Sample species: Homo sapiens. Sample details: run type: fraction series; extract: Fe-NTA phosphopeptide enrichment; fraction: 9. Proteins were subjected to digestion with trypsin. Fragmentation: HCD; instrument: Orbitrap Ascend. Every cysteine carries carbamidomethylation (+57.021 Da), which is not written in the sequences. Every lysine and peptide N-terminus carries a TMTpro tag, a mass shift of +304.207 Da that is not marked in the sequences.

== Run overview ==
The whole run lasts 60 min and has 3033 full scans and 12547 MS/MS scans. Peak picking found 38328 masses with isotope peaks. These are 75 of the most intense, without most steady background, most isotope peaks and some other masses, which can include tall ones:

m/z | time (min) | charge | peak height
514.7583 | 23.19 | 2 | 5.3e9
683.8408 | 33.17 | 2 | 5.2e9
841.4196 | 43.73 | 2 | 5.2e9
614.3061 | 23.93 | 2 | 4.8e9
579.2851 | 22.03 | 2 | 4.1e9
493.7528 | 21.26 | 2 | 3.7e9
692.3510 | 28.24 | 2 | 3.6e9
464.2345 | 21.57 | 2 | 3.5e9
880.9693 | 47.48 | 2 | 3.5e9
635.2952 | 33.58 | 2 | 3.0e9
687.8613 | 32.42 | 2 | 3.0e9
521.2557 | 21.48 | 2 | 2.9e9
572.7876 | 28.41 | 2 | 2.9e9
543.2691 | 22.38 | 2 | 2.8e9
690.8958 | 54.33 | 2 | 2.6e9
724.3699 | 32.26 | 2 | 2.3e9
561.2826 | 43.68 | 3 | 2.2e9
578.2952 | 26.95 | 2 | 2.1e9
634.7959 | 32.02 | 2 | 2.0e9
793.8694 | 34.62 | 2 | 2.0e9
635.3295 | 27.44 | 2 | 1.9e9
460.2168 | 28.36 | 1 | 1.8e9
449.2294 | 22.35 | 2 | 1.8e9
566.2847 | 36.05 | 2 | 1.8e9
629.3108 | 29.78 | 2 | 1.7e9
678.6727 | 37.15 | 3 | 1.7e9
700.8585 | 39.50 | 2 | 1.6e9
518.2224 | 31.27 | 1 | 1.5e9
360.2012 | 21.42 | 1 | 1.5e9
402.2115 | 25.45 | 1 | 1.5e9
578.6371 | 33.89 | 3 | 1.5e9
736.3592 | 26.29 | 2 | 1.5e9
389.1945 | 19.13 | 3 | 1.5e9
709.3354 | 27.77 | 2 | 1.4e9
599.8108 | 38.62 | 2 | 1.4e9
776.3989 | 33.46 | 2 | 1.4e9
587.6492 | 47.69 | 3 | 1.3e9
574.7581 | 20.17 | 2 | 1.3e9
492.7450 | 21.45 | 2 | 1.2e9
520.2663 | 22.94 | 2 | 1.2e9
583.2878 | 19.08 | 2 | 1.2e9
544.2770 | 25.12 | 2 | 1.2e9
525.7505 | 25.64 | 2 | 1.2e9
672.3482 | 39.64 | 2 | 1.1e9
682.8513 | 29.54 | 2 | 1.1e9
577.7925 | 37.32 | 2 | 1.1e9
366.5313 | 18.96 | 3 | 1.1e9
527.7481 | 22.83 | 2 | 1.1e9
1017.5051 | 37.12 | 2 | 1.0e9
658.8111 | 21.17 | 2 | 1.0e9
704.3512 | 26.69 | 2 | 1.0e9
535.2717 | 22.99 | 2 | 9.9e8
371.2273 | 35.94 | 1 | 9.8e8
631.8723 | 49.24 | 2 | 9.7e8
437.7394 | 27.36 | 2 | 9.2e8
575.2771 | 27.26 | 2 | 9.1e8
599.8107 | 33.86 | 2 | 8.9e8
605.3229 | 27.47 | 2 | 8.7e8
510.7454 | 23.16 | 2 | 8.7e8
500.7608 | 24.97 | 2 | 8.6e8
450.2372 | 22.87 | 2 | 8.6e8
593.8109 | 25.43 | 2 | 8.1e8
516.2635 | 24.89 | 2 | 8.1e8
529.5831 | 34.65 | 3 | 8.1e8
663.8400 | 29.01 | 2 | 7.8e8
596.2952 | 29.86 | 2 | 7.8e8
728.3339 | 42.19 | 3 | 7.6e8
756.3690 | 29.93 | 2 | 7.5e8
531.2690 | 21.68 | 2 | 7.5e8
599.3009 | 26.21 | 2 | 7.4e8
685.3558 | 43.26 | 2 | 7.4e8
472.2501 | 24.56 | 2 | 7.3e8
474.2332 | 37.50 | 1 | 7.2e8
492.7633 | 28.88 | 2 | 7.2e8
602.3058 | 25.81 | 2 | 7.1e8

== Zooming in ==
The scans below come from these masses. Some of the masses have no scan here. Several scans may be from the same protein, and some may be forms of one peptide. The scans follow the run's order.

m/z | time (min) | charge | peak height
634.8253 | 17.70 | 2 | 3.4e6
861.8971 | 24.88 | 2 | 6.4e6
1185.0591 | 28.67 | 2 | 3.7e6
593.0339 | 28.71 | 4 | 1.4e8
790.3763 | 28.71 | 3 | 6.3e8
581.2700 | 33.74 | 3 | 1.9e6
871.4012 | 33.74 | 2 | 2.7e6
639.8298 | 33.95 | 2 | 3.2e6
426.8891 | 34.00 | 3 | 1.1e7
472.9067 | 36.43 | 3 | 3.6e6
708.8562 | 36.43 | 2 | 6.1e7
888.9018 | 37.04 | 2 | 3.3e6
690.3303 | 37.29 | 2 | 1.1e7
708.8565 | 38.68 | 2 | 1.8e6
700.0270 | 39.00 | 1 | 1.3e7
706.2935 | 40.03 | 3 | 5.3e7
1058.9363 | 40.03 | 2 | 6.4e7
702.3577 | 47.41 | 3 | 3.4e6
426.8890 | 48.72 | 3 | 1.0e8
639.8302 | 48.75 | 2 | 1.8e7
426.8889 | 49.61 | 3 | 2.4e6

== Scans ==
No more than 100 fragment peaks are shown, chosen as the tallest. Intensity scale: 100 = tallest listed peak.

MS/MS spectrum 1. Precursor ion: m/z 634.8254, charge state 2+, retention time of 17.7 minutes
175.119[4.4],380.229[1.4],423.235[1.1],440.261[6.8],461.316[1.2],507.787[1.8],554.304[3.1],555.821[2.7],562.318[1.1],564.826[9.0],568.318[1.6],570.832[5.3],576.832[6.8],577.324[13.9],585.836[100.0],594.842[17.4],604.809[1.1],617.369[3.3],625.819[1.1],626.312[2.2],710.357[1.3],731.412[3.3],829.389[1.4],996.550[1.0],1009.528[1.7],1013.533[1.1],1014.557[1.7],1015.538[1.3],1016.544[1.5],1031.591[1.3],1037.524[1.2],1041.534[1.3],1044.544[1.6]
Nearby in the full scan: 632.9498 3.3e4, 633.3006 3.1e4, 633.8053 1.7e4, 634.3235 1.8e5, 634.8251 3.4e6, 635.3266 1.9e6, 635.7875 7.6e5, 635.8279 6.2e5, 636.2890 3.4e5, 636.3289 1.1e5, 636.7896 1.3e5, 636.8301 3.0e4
Identified fragments:
  175.119 y1 +R
  440.261 y4 +PPA
  554.304 y5 +N
  461.316 b1 +R
  829.389 b4 +S[Phospho]SN
  423.235 y4-NH3
  710.357 y7-H3PO4
  617.369 b3-H3PO4
  731.412 b4-H3PO4
  996.550 b7-H3PO4
  585.836 prec-H3PO4++
  625.819 prec-H2O++
  626.312 prec-NH3++
Proposed sequence: RS[Phospho]SNPPAR
Est. probability: 55%
Could also be: RSS[Phospho]NPPAR, probability 40%
These differ only in where the modification sits.

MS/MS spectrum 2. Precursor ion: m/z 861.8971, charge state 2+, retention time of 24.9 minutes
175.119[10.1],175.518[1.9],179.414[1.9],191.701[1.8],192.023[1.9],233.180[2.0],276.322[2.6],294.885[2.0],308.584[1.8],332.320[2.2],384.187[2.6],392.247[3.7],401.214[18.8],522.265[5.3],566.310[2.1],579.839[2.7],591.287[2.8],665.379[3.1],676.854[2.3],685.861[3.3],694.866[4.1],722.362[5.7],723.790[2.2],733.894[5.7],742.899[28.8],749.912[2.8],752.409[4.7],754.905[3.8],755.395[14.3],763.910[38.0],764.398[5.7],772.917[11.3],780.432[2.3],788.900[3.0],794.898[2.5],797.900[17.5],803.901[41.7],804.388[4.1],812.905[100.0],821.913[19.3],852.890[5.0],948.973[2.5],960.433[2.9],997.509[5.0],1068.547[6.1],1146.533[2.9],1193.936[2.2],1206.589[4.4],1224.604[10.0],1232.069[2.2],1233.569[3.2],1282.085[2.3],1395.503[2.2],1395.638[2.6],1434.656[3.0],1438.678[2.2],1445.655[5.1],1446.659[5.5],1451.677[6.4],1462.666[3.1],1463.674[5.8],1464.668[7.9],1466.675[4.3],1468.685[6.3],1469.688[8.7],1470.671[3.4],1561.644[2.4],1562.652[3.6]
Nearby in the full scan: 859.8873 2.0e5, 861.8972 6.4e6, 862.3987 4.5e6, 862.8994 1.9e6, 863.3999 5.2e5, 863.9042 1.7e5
Identified fragments:
  175.119 y1 +R
  401.214 y3 +PE
  392.247 b1 +S
  566.310 b3 +SS
  665.379 b4 +V
  752.409 b5 +S
  997.509 b8 +SSA
  1068.547 b9 +A
  384.187 y3-NH3
  960.433 y10-H3PO4
  1146.533 y12-H3PO4
  1233.569 y13-H3PO4
  1224.604 b11-H3PO4
  812.905 prec-H3PO4++
  852.890 prec-H2O++
Proposed sequence: SSSVSSSAASS[Phospho]PER
Est. probability: 90%
Could also be: SSSVSSSAAS[Phospho]SPER, probability 10%
These differ only in where the modification sits.

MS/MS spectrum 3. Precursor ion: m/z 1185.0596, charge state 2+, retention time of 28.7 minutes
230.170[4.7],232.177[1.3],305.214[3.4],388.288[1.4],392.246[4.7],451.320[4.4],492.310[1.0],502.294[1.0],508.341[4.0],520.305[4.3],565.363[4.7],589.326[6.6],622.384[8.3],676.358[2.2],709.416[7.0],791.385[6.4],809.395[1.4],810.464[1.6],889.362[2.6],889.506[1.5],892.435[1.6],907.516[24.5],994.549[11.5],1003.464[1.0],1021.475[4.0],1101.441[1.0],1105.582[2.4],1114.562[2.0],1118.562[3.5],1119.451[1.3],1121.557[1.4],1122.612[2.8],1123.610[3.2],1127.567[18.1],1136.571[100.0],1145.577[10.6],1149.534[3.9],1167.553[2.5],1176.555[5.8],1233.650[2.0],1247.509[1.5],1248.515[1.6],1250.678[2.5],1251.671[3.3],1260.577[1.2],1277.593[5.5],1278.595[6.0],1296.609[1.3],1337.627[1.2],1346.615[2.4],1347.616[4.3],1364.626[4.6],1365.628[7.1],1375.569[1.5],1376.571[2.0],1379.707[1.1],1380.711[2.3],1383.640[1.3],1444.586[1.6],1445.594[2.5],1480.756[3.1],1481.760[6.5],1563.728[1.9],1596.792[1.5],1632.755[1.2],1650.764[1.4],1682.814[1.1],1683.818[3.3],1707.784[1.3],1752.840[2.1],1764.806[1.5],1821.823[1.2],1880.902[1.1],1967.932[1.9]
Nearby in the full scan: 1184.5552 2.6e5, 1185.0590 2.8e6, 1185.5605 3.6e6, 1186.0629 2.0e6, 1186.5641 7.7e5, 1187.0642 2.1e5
Identified fragments:
  451.320 y1 +K
  508.341 y2 +G
  565.363 y3 +G
  622.384 y4 +G
  709.416 y5 +S
  810.464 y6 +T
  907.516 y7 +P
  994.549 y8 +S
  1122.612 y9 +Q
  1379.707 y11 +EQ
  1480.756 y12 +T
  1682.814 y14 +SD
  392.246 b1 +S
  520.305 b2 +Q
  889.362 b5 +S[Phospho]SD
  1119.451 b7 +TE
  1247.509 b8 +Q
  1375.569 b9 +Q
  889.506 y7-H2O
  1105.582 y9-NH3
  1233.650 y10-NH3
  502.294 b2-H2O
  589.326 b3-H3PO4
  676.358 b4-H3PO4
  791.385 b5-H3PO4
  892.435 b6-H3PO4
  1021.475 b7-H3PO4
  1101.441 b7-H2O
  1149.534 b8-H3PO4
  1277.593 b9-H3PO4
  1364.626 b10-H3PO4
  1444.586 b10-H2O
  492.310 a2
  1176.555 prec-NH3++
  305.214 tag ion
  1123.610 y9 13C
  1248.515 b8 13C
  1278.595 b9-H3PO4 13C
  1365.628 b10-H3PO4 13C
  1376.571 b9 13C
  1445.594 b10-H2O 13C
Proposed sequence: SQS[Phospho]SDTEQQSPTSGGGK
Est. probability: 95%
Could also be: -

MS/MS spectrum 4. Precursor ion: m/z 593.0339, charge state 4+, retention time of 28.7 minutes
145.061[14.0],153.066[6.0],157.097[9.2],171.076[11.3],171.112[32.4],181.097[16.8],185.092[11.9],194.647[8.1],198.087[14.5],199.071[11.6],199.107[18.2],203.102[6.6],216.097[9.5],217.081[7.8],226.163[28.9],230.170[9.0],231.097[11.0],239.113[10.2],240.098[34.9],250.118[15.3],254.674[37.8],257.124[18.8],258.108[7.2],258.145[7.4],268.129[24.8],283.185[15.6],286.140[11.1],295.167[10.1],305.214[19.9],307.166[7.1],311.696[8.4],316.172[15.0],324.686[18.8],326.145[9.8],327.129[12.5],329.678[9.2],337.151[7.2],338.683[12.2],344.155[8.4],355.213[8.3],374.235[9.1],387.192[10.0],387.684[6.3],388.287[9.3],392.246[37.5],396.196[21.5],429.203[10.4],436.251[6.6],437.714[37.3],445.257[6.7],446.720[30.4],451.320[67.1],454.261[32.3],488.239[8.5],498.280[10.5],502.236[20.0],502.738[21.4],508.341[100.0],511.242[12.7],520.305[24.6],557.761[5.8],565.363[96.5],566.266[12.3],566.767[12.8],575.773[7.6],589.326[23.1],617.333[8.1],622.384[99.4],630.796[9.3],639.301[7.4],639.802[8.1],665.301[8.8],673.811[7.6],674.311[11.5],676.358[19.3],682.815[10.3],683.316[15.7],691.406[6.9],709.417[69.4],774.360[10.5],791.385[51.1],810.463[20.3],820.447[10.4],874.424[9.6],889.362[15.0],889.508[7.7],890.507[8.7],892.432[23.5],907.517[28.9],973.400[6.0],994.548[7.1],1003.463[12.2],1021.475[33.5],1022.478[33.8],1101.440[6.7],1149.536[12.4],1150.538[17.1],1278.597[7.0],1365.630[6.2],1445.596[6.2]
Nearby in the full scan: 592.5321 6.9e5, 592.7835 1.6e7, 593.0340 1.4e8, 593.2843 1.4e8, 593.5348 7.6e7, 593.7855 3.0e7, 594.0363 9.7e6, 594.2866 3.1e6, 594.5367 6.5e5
Same neutral mass as scan 3, in a different charge state and at about the same time. Recurring here: scan 3's y1, y2, y3, y4, y5, y6, y7 and y8.
Identified fragments:
  451.320 y1 +K
  226.163 y1++
  508.341 y2 +G
  254.674 y2++
  565.363 y3 +G
  283.185 y3++
  622.384 y4 +G
  311.696 y4++
  709.417 y5 +S
  355.213 y5++
  810.463 y6 +T
  907.517 y7 +P
  454.261 y7++
  994.548 y8 +S
  392.246 b1 +S
  520.305 b2 +Q
  889.362 b5 +S[Phospho]SD
  691.406 y5-H2O
  889.508 y7-H2O
  445.257 y7-H2O++
  589.326 b3-H3PO4
  676.358 b4-H3PO4
  791.385 b5-H3PO4
  892.432 b6-H3PO4
  1021.475 b7-H3PO4
  1101.440 b7-H2O
  1149.536 b8-H3PO4
  145.061 internal SG
  157.097 internal SP-CO
  171.112 internal PT-CO
  181.097 internal PT-H2O
  185.092 internal SP
  198.087 internal QS-H2O
  199.071 internal DT-H2O
  199.107 internal PT
  203.102 internal TE-CO
  216.097 internal QS
  217.081 internal DT
  231.097 internal TE
  240.098 internal EQ-H2O
  257.124 internal QQ
  258.108 internal EQ
  268.129 internal SPT-H2O
  286.140 internal SPT
  326.145 internal QQS-H2O
  344.155 internal QQS
  305.214 tag ion
  890.507 y7-H2O 13C
  1022.478 b7-H3PO4 13C
  1150.538 b8-H3PO4 13C
Proposed sequence: SQS[Phospho]SDTEQQSPTSGGGK
Est. probability: 98%
Could also be: -

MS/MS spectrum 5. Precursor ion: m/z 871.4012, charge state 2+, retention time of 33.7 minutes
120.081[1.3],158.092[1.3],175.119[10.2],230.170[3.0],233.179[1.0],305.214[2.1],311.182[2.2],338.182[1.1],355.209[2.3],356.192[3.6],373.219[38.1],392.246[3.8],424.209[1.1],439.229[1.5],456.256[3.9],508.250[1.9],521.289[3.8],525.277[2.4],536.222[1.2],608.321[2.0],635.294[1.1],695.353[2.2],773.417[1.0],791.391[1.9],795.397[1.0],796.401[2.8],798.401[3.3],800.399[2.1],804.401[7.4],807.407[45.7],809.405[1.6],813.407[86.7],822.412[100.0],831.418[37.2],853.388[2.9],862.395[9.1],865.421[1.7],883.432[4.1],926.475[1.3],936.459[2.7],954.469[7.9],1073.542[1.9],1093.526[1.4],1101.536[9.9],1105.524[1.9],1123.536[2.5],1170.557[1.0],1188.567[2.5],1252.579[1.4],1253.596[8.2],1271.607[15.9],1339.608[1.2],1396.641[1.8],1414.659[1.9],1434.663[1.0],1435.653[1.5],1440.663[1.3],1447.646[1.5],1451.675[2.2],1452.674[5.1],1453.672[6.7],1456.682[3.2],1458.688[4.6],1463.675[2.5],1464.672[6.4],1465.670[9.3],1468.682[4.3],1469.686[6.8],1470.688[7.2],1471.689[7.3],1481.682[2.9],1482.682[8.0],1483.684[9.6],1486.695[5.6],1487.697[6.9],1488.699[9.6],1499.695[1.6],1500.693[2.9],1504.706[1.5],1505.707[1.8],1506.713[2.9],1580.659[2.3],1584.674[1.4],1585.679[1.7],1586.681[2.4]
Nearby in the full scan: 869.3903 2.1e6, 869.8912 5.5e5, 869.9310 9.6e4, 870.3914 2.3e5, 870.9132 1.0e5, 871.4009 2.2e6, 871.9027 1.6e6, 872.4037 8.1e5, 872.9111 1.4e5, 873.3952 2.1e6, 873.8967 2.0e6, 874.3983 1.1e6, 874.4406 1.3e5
Identified fragments:
  175.119 y1 +R
  373.219 y3 +PT
  392.246 b1 +S
  521.289 b2 +E
  608.321 b3 +S
  695.353 b4 +S
  796.401 b5 +T
  883.432 b6 +S
  954.469 b7 +A
  1101.536 b8 +F
  1188.567 b9 +S
  158.092 y1-NH3
  355.209 y3-H2O
  356.192 y3-NH3
  456.256 y4-H3PO4
  536.222 y4-H2O
  1123.536 y11-H3PO4
  1252.579 y12-H3PO4
  865.421 b6-H2O
  936.459 b7-H2O
  1170.557 b9-H2O
  1271.607 b10-H3PO4
  926.475 a7
  1073.542 a8
  822.412 prec-H3PO4++
  862.395 prec-H2O++
  120.081 Imm-F
  305.214 tag ion
Proposed sequence: SESSTSAFST[Phospho]PTR
Est. probability: 99%
Could also be: -

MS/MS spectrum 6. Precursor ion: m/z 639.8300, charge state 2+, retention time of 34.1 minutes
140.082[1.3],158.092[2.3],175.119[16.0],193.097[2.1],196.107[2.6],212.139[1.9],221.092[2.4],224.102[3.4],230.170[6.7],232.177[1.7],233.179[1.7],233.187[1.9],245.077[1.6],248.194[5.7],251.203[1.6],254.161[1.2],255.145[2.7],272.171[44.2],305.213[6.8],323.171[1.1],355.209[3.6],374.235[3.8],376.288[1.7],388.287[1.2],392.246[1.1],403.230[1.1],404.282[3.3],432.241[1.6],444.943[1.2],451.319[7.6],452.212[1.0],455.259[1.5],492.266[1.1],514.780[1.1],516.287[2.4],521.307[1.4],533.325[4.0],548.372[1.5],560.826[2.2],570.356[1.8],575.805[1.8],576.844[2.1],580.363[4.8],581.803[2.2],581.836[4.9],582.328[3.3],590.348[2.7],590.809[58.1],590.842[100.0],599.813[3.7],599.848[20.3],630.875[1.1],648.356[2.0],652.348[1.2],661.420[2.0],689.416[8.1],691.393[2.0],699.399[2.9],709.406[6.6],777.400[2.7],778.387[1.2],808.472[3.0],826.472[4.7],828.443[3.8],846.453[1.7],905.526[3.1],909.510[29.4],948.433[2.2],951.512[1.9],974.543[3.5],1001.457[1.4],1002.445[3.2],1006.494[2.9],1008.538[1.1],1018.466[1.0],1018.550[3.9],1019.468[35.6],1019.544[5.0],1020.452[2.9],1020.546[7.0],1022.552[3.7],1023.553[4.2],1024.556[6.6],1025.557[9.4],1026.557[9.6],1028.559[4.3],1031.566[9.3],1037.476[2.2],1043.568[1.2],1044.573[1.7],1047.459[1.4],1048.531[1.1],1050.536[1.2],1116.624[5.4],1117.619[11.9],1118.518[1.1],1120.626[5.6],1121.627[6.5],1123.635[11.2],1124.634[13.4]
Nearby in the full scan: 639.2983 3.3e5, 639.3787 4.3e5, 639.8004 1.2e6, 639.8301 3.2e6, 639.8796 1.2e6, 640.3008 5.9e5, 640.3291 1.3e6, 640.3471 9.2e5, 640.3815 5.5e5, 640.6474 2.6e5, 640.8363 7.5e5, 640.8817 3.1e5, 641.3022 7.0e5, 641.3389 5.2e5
Identified fragments:
  175.119 y1 +R
  272.171 y2 +P
  404.282 b1 +V
  533.325 b2 +E
  590.348 b3 +G
  689.416 b4 +V
  826.472 b5 +H
  158.092 y1-NH3
  254.161 y2-H2O
  255.145 y2-NH3
  355.209 y3-H3PO4
  492.266 y4-H3PO4
  648.356 y6-H3PO4
  777.400 y7-H3PO4
  909.510 b6-H3PO4
  455.259 b6-H3PO4++
  376.288 a1
  661.420 a4
  590.842 prec-H3PO4++
  305.213 tag ion
Proposed sequence: VEGVHT[Phospho]PR
Est. probability: 99%
Could also be: -

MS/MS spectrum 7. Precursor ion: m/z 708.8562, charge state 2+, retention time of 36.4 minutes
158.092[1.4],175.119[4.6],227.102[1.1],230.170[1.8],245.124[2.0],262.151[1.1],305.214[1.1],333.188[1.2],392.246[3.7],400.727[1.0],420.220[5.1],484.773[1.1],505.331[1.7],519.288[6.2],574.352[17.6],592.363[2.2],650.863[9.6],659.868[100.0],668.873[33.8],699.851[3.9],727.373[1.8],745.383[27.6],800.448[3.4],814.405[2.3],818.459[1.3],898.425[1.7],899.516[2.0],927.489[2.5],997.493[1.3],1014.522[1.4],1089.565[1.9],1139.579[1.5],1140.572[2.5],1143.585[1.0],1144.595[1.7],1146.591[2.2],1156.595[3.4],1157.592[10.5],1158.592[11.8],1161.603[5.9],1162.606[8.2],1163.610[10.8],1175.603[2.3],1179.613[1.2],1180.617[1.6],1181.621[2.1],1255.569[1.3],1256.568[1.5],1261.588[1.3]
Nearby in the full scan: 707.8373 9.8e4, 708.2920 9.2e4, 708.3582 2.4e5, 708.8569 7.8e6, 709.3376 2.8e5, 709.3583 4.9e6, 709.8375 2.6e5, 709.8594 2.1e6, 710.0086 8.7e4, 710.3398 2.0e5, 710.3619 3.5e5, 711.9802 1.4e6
Identified fragments:
  175.119 y1 +R
  262.151 y2 +S
  333.188 y3 +A
  420.220 y4 +S
  519.288 y5 +V
  745.383 y7 +PE
  392.246 b1 +S
  505.331 b2 +I
  898.425 b5 +S[Phospho]PE
  997.493 b6 +V
  158.092 y1-NH3
  245.124 y2-NH3
  727.373 y7-H2O
  814.405 y8-H3PO4
  927.489 y9-H3PO4
  574.352 b3-H3PO4
  800.448 b5-H3PO4
  899.516 b6-H3PO4
  659.868 prec-H3PO4++
  699.851 prec-H2O++
  227.102 internal PE
  305.214 tag ion
Proposed sequence: SIS[Phospho]PEVSASR
Est. probability: 99%
Could also be: -

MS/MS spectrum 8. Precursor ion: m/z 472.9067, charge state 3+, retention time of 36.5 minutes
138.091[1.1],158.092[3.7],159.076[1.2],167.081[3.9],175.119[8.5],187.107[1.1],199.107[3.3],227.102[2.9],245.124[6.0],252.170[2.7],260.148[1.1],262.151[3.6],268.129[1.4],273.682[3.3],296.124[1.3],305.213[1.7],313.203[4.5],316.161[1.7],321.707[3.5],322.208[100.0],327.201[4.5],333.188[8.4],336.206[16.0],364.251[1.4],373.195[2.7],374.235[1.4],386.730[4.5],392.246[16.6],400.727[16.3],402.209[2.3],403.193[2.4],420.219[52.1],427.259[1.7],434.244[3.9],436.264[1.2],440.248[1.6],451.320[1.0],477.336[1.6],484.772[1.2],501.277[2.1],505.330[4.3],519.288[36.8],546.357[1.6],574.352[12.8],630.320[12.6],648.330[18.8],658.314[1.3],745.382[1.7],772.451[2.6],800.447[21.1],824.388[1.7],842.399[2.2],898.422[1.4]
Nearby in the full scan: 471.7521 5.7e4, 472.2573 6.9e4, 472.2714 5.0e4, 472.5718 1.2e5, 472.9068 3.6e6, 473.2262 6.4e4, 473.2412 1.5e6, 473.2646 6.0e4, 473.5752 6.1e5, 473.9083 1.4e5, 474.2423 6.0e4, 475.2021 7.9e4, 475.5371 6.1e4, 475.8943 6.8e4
Same neutral mass as scan 7, at another charge and at about the same time. Recurring here: that scan's b2, b5, y1, y2, y3, y4, y5 and y7.
Identified fragments:
  175.119 y1 +R
  262.151 y2 +S
  333.188 y3 +A
  420.219 y4 +S
  519.288 y5 +V
  260.148 y5++
  648.330 y6 +E
  745.382 y7 +P
  373.195 y7++
  392.246 b1 +S
  505.330 b2 +I
  898.422 b5 +S[Phospho]PE
  158.092 y1-NH3
  245.124 y2-NH3
  316.161 y3-NH3
  402.209 y4-H2O
  403.193 y4-NH3
  501.277 y5-H2O
  630.320 y6-H2O
  574.352 b3-H3PO4
  800.447 b5-H3PO4
  364.251 a1
  477.336 a2
  440.248 prec-H3PO4+++
  159.076 internal SA
  187.107 internal VS
  199.107 internal PE-CO
  227.102 internal PE
  305.213 tag ion
Proposed sequence: SIS[Phospho]PEVSASR
Est. probability: 99%
Could also be: -

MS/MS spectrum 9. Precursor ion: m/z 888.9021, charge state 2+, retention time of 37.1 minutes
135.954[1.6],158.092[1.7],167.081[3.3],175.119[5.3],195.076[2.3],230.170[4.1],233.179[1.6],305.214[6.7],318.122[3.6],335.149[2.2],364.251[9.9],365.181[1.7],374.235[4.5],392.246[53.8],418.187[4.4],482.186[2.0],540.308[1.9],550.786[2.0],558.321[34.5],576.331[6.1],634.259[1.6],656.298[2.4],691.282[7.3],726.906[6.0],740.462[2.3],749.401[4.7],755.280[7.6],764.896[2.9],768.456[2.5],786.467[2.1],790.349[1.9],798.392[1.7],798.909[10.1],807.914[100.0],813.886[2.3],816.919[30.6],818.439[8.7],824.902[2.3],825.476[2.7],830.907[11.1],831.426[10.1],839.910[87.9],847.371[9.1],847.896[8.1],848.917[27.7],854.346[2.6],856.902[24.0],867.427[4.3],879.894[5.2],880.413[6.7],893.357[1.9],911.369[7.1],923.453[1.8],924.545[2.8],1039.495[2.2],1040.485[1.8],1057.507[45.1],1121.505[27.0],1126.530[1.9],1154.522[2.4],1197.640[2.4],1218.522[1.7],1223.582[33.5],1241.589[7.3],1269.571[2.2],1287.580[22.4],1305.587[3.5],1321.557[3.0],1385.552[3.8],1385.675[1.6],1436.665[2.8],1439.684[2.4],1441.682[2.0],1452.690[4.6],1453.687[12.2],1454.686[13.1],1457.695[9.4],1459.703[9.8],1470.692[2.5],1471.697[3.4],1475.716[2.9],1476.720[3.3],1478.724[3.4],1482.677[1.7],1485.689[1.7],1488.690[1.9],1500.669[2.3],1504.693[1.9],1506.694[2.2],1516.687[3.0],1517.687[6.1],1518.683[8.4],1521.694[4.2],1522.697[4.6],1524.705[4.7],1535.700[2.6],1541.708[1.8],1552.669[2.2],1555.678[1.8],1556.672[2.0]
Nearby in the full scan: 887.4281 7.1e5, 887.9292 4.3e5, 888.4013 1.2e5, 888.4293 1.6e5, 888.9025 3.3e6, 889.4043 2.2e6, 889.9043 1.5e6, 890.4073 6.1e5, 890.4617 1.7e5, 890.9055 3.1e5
Identified fragments:
  175.119 y1 +R
  335.149 y2 +C
  482.186 y3 +M[Oxidation]
  755.280 y6 +GSE
  854.346 y7 +V
  911.369 y8 +G
  1121.505 y10 +PI
  1385.552 y12 +PS[Phospho]
  392.246 b1 +S
  656.298 b3 +PS[Phospho]
  923.453 b6 +PIG
  158.092 y1-NH3
  318.122 y2-NH3
  418.187 y3-CH4SO
  634.259 y5-CH4SO
  691.282 y6-CH4SO
  790.349 y7-CH4SO
  847.371 y8-CH4SO
  893.357 y8-H2O
  1057.507 y10-CH4SO
  1287.580 y12-H3PO4
  1321.557 y12-CH4SO
  558.321 b3-H3PO4
  768.456 b5-H3PO4
  825.476 b6-H3PO4
  924.545 b7-H3PO4
  1197.640 b10-H3PO4
  364.251 a1
  839.910 prec-H3PO4++
  856.902 prec-CH4SO++
  879.894 prec-H2O++
  305.214 tag ion
Proposed sequence: SPS[Phospho]PIGVGSEM[Oxidation]CR
Est. probability: 99%
Could also be: -

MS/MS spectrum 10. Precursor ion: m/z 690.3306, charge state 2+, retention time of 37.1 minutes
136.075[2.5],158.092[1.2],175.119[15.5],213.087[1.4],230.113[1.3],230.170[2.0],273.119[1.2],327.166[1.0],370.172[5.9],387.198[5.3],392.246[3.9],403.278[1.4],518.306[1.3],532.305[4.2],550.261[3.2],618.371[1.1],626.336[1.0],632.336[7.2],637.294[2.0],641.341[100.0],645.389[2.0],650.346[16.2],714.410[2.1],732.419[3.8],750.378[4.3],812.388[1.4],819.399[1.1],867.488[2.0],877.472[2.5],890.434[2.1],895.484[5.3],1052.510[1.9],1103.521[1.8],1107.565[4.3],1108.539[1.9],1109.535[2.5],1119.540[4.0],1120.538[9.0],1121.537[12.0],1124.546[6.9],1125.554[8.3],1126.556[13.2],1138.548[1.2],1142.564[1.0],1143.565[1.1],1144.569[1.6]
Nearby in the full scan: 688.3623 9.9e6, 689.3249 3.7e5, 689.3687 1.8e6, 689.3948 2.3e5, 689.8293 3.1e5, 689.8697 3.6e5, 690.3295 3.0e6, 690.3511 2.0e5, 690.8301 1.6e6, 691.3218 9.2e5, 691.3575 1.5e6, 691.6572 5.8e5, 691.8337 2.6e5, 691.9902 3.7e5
Identified fragments:
  175.119 y1 +R
  387.198 y3 +PD
  550.261 y4 +Y
  637.294 y5 +S
  750.378 y6 +L
  392.246 b1 +S
  158.092 y1-NH3
  273.119 y2-NH3
  370.172 y3-NH3
  819.399 y7-H3PO4
  890.434 y8-H3PO4
  532.305 b3-H3PO4
  645.389 b4-H3PO4
  732.419 b5-H3PO4
  812.388 b5-H2O
  895.484 b6-H3PO4
  1107.565 b8-H3PO4
  641.341 prec-H3PO4++
  213.087 internal PD
  136.075 Imm-Y
Proposed sequence: SAS[Phospho]LSYPDR
Est. probability: 99%
Could also be: -

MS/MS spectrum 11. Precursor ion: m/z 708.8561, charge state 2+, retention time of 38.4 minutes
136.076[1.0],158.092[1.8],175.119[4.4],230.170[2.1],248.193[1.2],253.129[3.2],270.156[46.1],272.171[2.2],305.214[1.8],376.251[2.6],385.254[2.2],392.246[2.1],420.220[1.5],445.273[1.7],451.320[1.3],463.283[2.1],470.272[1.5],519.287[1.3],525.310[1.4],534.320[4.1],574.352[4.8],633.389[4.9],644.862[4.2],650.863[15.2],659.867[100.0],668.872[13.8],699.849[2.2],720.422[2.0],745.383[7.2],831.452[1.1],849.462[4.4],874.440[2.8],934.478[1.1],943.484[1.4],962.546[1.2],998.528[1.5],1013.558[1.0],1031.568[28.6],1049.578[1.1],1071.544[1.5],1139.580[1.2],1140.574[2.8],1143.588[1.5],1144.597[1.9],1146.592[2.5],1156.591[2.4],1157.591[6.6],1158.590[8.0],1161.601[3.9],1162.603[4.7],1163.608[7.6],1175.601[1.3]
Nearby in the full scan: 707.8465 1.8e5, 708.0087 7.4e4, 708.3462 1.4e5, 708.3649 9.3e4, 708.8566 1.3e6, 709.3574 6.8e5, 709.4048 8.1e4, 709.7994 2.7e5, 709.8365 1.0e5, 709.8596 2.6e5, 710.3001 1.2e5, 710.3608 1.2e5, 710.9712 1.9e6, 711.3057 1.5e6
Same precursor as scan 7, but 2 min later. The peaks in common include that scan's b1, y1, y4, y5 and y7.
Identified fragments:
  175.119 y1 +R
  420.220 y4 +SAS
  519.287 y5 +V
  745.383 y7 +PE
  392.246 b1 +S
  158.092 y1-NH3
  574.352 b3-H3PO4
  659.867 prec-H3PO4++
  699.849 prec-H2O++
  305.214 tag ion
Proposed sequence: SIS[Phospho]PEVSASR
Est. probability: 98%
Could also be: -

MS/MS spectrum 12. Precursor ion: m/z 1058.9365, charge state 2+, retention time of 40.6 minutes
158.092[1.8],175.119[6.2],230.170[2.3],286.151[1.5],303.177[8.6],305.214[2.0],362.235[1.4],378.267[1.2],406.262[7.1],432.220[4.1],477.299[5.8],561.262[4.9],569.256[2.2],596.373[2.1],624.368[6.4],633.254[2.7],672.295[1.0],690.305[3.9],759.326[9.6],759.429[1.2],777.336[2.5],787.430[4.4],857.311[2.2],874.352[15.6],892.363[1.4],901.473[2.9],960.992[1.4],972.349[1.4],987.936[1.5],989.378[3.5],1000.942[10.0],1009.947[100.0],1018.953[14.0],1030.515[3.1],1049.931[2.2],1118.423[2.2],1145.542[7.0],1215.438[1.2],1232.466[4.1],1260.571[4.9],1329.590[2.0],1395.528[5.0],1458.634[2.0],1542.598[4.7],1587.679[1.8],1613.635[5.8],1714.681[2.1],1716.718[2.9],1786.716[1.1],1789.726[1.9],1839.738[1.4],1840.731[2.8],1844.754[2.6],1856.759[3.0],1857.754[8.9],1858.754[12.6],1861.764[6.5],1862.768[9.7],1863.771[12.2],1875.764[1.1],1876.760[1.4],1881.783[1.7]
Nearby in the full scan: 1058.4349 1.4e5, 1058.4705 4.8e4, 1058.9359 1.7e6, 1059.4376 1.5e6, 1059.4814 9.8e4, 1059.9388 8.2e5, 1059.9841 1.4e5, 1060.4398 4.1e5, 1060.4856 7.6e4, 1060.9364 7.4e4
Identified fragments:
  175.119 y1 +R
  303.177 y2 +Q
  432.220 y3 +E
  561.262 y4 +E
  690.305 y5 +E
  857.311 y6 +S[Phospho]
  406.262 b1 +T
  477.299 b2 +A
  624.368 b3 +F
  787.430 b4 +Y
  901.473 b5 +N
  1030.515 b6 +E
  1145.542 b7 +D
  1260.571 b8 +D
  158.092 y1-NH3
  286.151 y2-NH3
  672.295 y5-H2O
  759.326 y6-H3PO4
  874.352 y7-H3PO4
  989.378 y8-H3PO4
  1118.423 y9-H3PO4
  1232.466 y10-H3PO4
  1395.528 y11-H3PO4
  1542.598 y12-H3PO4
  1613.635 y13-H3PO4
  1329.590 b9-H3PO4
  1458.634 b10-H3PO4
  1587.679 b11-H3PO4
  1716.718 b12-H3PO4
  378.267 a1
  596.373 a3
  1009.947 prec-H3PO4++
  1049.931 prec-H2O++
  305.214 tag ion
Proposed sequence: TAFYNEDDS[Phospho]EEEQR
Est. probability: 99%
Could also be: -

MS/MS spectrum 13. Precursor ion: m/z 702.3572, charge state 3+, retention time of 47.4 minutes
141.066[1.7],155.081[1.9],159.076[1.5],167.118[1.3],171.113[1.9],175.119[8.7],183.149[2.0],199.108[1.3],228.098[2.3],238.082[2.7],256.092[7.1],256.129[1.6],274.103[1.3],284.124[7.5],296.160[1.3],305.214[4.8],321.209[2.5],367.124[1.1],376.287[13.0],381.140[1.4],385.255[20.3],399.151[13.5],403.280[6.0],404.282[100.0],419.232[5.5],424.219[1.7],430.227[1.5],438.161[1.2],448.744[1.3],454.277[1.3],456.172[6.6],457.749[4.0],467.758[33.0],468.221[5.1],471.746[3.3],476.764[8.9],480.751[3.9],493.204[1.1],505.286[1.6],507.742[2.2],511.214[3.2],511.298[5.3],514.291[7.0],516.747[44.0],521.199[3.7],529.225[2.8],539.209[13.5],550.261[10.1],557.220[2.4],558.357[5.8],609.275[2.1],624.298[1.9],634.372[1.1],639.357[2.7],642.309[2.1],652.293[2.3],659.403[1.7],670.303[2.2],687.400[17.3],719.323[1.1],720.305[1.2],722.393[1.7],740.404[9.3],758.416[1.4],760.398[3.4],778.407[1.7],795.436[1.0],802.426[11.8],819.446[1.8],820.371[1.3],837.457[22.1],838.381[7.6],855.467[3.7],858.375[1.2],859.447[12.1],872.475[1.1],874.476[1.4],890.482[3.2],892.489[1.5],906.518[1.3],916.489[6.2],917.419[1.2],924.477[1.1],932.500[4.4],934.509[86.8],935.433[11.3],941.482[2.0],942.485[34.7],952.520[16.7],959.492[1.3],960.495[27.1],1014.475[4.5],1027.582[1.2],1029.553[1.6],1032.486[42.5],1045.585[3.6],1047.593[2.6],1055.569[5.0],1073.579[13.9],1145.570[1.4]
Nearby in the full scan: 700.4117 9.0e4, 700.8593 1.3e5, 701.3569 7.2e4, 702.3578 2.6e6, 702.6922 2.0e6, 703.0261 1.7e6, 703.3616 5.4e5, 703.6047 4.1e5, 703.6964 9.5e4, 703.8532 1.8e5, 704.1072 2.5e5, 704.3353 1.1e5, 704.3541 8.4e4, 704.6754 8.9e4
Identified fragments:
  175.119 y1 +R
  385.255 y3 +PL
  609.275 y5 +GS[Phospho]
  838.381 y7 +TQ
  935.433 y8 +P
  468.221 y8++
  1032.486 y9 +P
  516.747 y9++
  1145.570 y10 +L
  404.282 b1 +V
  558.357 b3 +PG
  687.400 b4 +E
  802.426 b5 +D
  859.447 b6 +G
  960.495 b7 +T
  1073.579 b8 +L
  454.277 y4-H3PO4
  511.298 y5-H3PO4
  639.357 y6-H3PO4
  719.323 y6-H2O
  720.305 y6-NH3
  740.404 y7-H3PO4
  820.371 y7-H2O
  837.457 y8-H3PO4
  917.419 y8-H2O
  419.232 y8-H3PO4++
  934.509 y9-H3PO4
  1014.475 y9-H2O
  467.758 y9-H3PO4++
  507.742 y9-H2O++
  1047.593 y10-H3PO4
  942.485 b7-H2O
  1055.569 b8-H2O
  376.287 a1
  659.403 a4
  932.500 a7
  1045.585 a8
  141.066 internal GT-H2O
  155.081 internal PG
  159.076 internal GT
  171.113 internal PT-CO
  199.108 internal PT
  256.092 internal DGT-H2O
  274.103 internal DGT
  284.124 internal PGE
  296.160 internal PPT
  399.151 internal PGED
  424.219 internal PPTQ
  456.172 internal PGEDG
  557.220 internal PGEDGT
  305.214 tag ion
Proposed sequence: VPGEDGTLPPTQGS[Phospho]PLR
Est. probability: 99%
Could also be: -

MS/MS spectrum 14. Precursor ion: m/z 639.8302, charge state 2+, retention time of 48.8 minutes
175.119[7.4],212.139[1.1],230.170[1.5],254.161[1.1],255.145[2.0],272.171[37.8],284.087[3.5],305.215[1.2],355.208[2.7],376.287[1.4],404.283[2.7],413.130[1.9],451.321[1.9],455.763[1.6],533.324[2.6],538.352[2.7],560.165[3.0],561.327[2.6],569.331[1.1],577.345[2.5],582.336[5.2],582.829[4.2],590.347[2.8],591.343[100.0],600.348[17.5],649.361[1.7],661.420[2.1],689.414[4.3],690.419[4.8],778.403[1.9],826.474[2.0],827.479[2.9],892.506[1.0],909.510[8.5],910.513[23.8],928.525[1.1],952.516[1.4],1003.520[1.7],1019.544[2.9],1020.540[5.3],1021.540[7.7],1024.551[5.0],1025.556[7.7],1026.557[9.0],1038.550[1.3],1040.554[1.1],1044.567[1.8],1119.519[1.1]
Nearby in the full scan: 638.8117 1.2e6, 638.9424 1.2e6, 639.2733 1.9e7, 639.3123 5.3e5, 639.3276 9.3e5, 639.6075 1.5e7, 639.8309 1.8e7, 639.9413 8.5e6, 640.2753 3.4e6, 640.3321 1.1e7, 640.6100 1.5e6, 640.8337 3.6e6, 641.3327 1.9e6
The same precursor as scan 6, but 15 min later. Recurring here: that scan's b1, b2, b3, b4, b5, y1 and y2.
Identified fragments:
  175.119 y1 +R
  272.171 y2 +P
  404.283 b1 +V
  533.324 b2 +E
  590.347 b3 +G
  689.414 b4 +V
  826.474 b5 +H
  254.161 y2-H2O
  255.145 y2-NH3
  355.208 y3-H3PO4
  909.510 b6-H3PO4
  376.287 a1
  661.420 a4
  305.215 tag ion
Proposed sequence: VEGVHT[Phospho]PR
Est. probability: 99%
Could also be: -

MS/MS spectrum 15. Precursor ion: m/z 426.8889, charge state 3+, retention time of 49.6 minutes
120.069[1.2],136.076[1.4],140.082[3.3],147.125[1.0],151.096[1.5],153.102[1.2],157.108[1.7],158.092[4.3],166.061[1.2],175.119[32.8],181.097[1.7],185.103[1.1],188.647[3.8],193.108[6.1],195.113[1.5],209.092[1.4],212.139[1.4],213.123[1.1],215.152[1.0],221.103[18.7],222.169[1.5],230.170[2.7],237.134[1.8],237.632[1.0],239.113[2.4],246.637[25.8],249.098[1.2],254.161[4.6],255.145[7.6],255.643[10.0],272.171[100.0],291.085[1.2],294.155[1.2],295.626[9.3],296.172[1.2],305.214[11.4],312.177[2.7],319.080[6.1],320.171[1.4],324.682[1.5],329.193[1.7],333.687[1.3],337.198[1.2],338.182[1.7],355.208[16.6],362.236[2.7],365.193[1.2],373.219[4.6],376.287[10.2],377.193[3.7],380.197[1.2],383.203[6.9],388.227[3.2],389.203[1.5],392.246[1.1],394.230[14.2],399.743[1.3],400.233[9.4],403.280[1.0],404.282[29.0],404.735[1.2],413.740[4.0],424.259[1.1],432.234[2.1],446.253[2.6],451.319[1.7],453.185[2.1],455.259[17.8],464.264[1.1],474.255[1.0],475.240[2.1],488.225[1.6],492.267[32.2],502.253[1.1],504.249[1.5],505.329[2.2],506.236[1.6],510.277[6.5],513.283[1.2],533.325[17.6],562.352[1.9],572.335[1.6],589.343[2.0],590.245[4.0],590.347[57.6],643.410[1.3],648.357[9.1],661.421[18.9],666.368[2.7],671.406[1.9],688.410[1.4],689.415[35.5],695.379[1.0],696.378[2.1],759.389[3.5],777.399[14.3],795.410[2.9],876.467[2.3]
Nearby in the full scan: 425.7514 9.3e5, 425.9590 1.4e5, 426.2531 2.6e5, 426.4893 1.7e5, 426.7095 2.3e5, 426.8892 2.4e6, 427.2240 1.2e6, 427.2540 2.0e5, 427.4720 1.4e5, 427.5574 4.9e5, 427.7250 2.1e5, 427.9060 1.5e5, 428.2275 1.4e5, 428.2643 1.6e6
Same neutral mass as scan 6, in a different charge state, but 16 min later. The peaks in common include scan 6's b1, b2, b3, b4, y1 and y2.
Identified fragments:
  175.119 y1 +R
  272.171 y2 +P
  453.185 y3 +T[Phospho]
  590.245 y4 +H
  295.626 y4++
  404.282 b1 +V
  533.325 b2 +E
  590.347 b3 +G
  689.415 b4 +V
  413.740 b5++ +H
  504.249 b6++ +T[Phospho]
  157.108 y1-H2O
  158.092 y1-NH3
  254.161 y2-H2O
  255.145 y2-NH3
  355.208 y3-H3PO4
  492.267 y4-H3PO4
  246.637 y4-H3PO4++
  296.172 y5-H3PO4++
  648.357 y6-H3PO4
  324.682 y6-H3PO4++
  777.399 y7-H3PO4
  389.203 y7-H3PO4++
  572.335 b3-H2O
  671.406 b4-H2O
  404.735 b5-H2O++
  455.259 b6-H3PO4++
  376.287 a1
  505.329 a2
  562.352 a3
  661.421 a4
  394.230 prec-H3PO4+++
  237.134 internal VH
  291.085 internal HT[Phospho]-CO
  294.155 internal GVH
  319.080 internal HT[Phospho]
  305.214 tag ion
Proposed sequence: VEGVHT[Phospho]PR
Est. probability: 99%
Could also be: -

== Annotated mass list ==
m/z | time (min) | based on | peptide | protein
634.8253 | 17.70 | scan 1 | RS[Phospho]SNPPAR (site uncertain) | EIF4B
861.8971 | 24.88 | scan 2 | SSSVSSSAASS[Phospho]PER (site uncertain) | PHIP
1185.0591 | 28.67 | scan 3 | SQS[Phospho]SDTEQQSPTSGGGK | EIF4B
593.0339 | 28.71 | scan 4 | SQS[Phospho]SDTEQQSPTSGGGK | EIF4B
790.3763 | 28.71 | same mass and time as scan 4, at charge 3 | SQS[Phospho]SDTEQQSPTSGGGK | EIF4B
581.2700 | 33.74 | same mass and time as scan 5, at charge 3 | SESSTSAFST[Phospho]PTR | PHIP
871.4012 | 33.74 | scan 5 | SESSTSAFST[Phospho]PTR | PHIP
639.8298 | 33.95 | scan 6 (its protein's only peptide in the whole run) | VEGVHT[Phospho]PR | PACS1 (rests on one peptide)
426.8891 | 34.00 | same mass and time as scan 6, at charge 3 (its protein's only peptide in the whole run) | VEGVHT[Phospho]PR | PACS1 (rests on one peptide)
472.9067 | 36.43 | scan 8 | SIS[Phospho]PEVSASR | ICE1
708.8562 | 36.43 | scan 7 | SIS[Phospho]PEVSASR | ICE1
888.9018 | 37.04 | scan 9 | SPS[Phospho]PIGVGSEM[Oxidation]CR | MTCL1
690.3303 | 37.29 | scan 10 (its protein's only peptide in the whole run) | SAS[Phospho]LSYPDR | CNNM4 (rests on one peptide)
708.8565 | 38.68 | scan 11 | SIS[Phospho]PEVSASR | ICE1
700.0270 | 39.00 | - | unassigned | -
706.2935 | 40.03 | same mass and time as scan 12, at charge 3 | TAFYNEDDS[Phospho]EEEQR | PHIP
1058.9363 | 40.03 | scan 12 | TAFYNEDDS[Phospho]EEEQR | PHIP
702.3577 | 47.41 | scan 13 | VPGEDGTLPPTQGS[Phospho]PLR | ICE1
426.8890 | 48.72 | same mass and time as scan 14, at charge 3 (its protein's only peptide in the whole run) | VEGVHT[Phospho]PR | PACS1 (rests on one peptide)
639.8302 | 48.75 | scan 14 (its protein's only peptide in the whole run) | VEGVHT[Phospho]PR | PACS1 (rests on one peptide)
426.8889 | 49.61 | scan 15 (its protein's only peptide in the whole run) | VEGVHT[Phospho]PR | PACS1 (rests on one peptide)

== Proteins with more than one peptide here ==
- Scans 1, 3 and 4: 2 peptides of Eukaryotic translation initiation factor 4B (EIF4B, P23588). These scans cover residues 487-511 of its 611 residues.
- Scans 2, 5 and 12: 3 peptides of PH-interacting protein (PHIP, Q8WWQ0). These scans cover residues 1447-1460, 1471-1483 and 1775-1788 of its 1821 residues.
- Scans 7, 8, 11 and 13: 2 peptides of Little elongation complex subunit 1 (ICE1, Q9Y2F5). These scans cover residues 242-258 and 923-932 of its 2266 residues.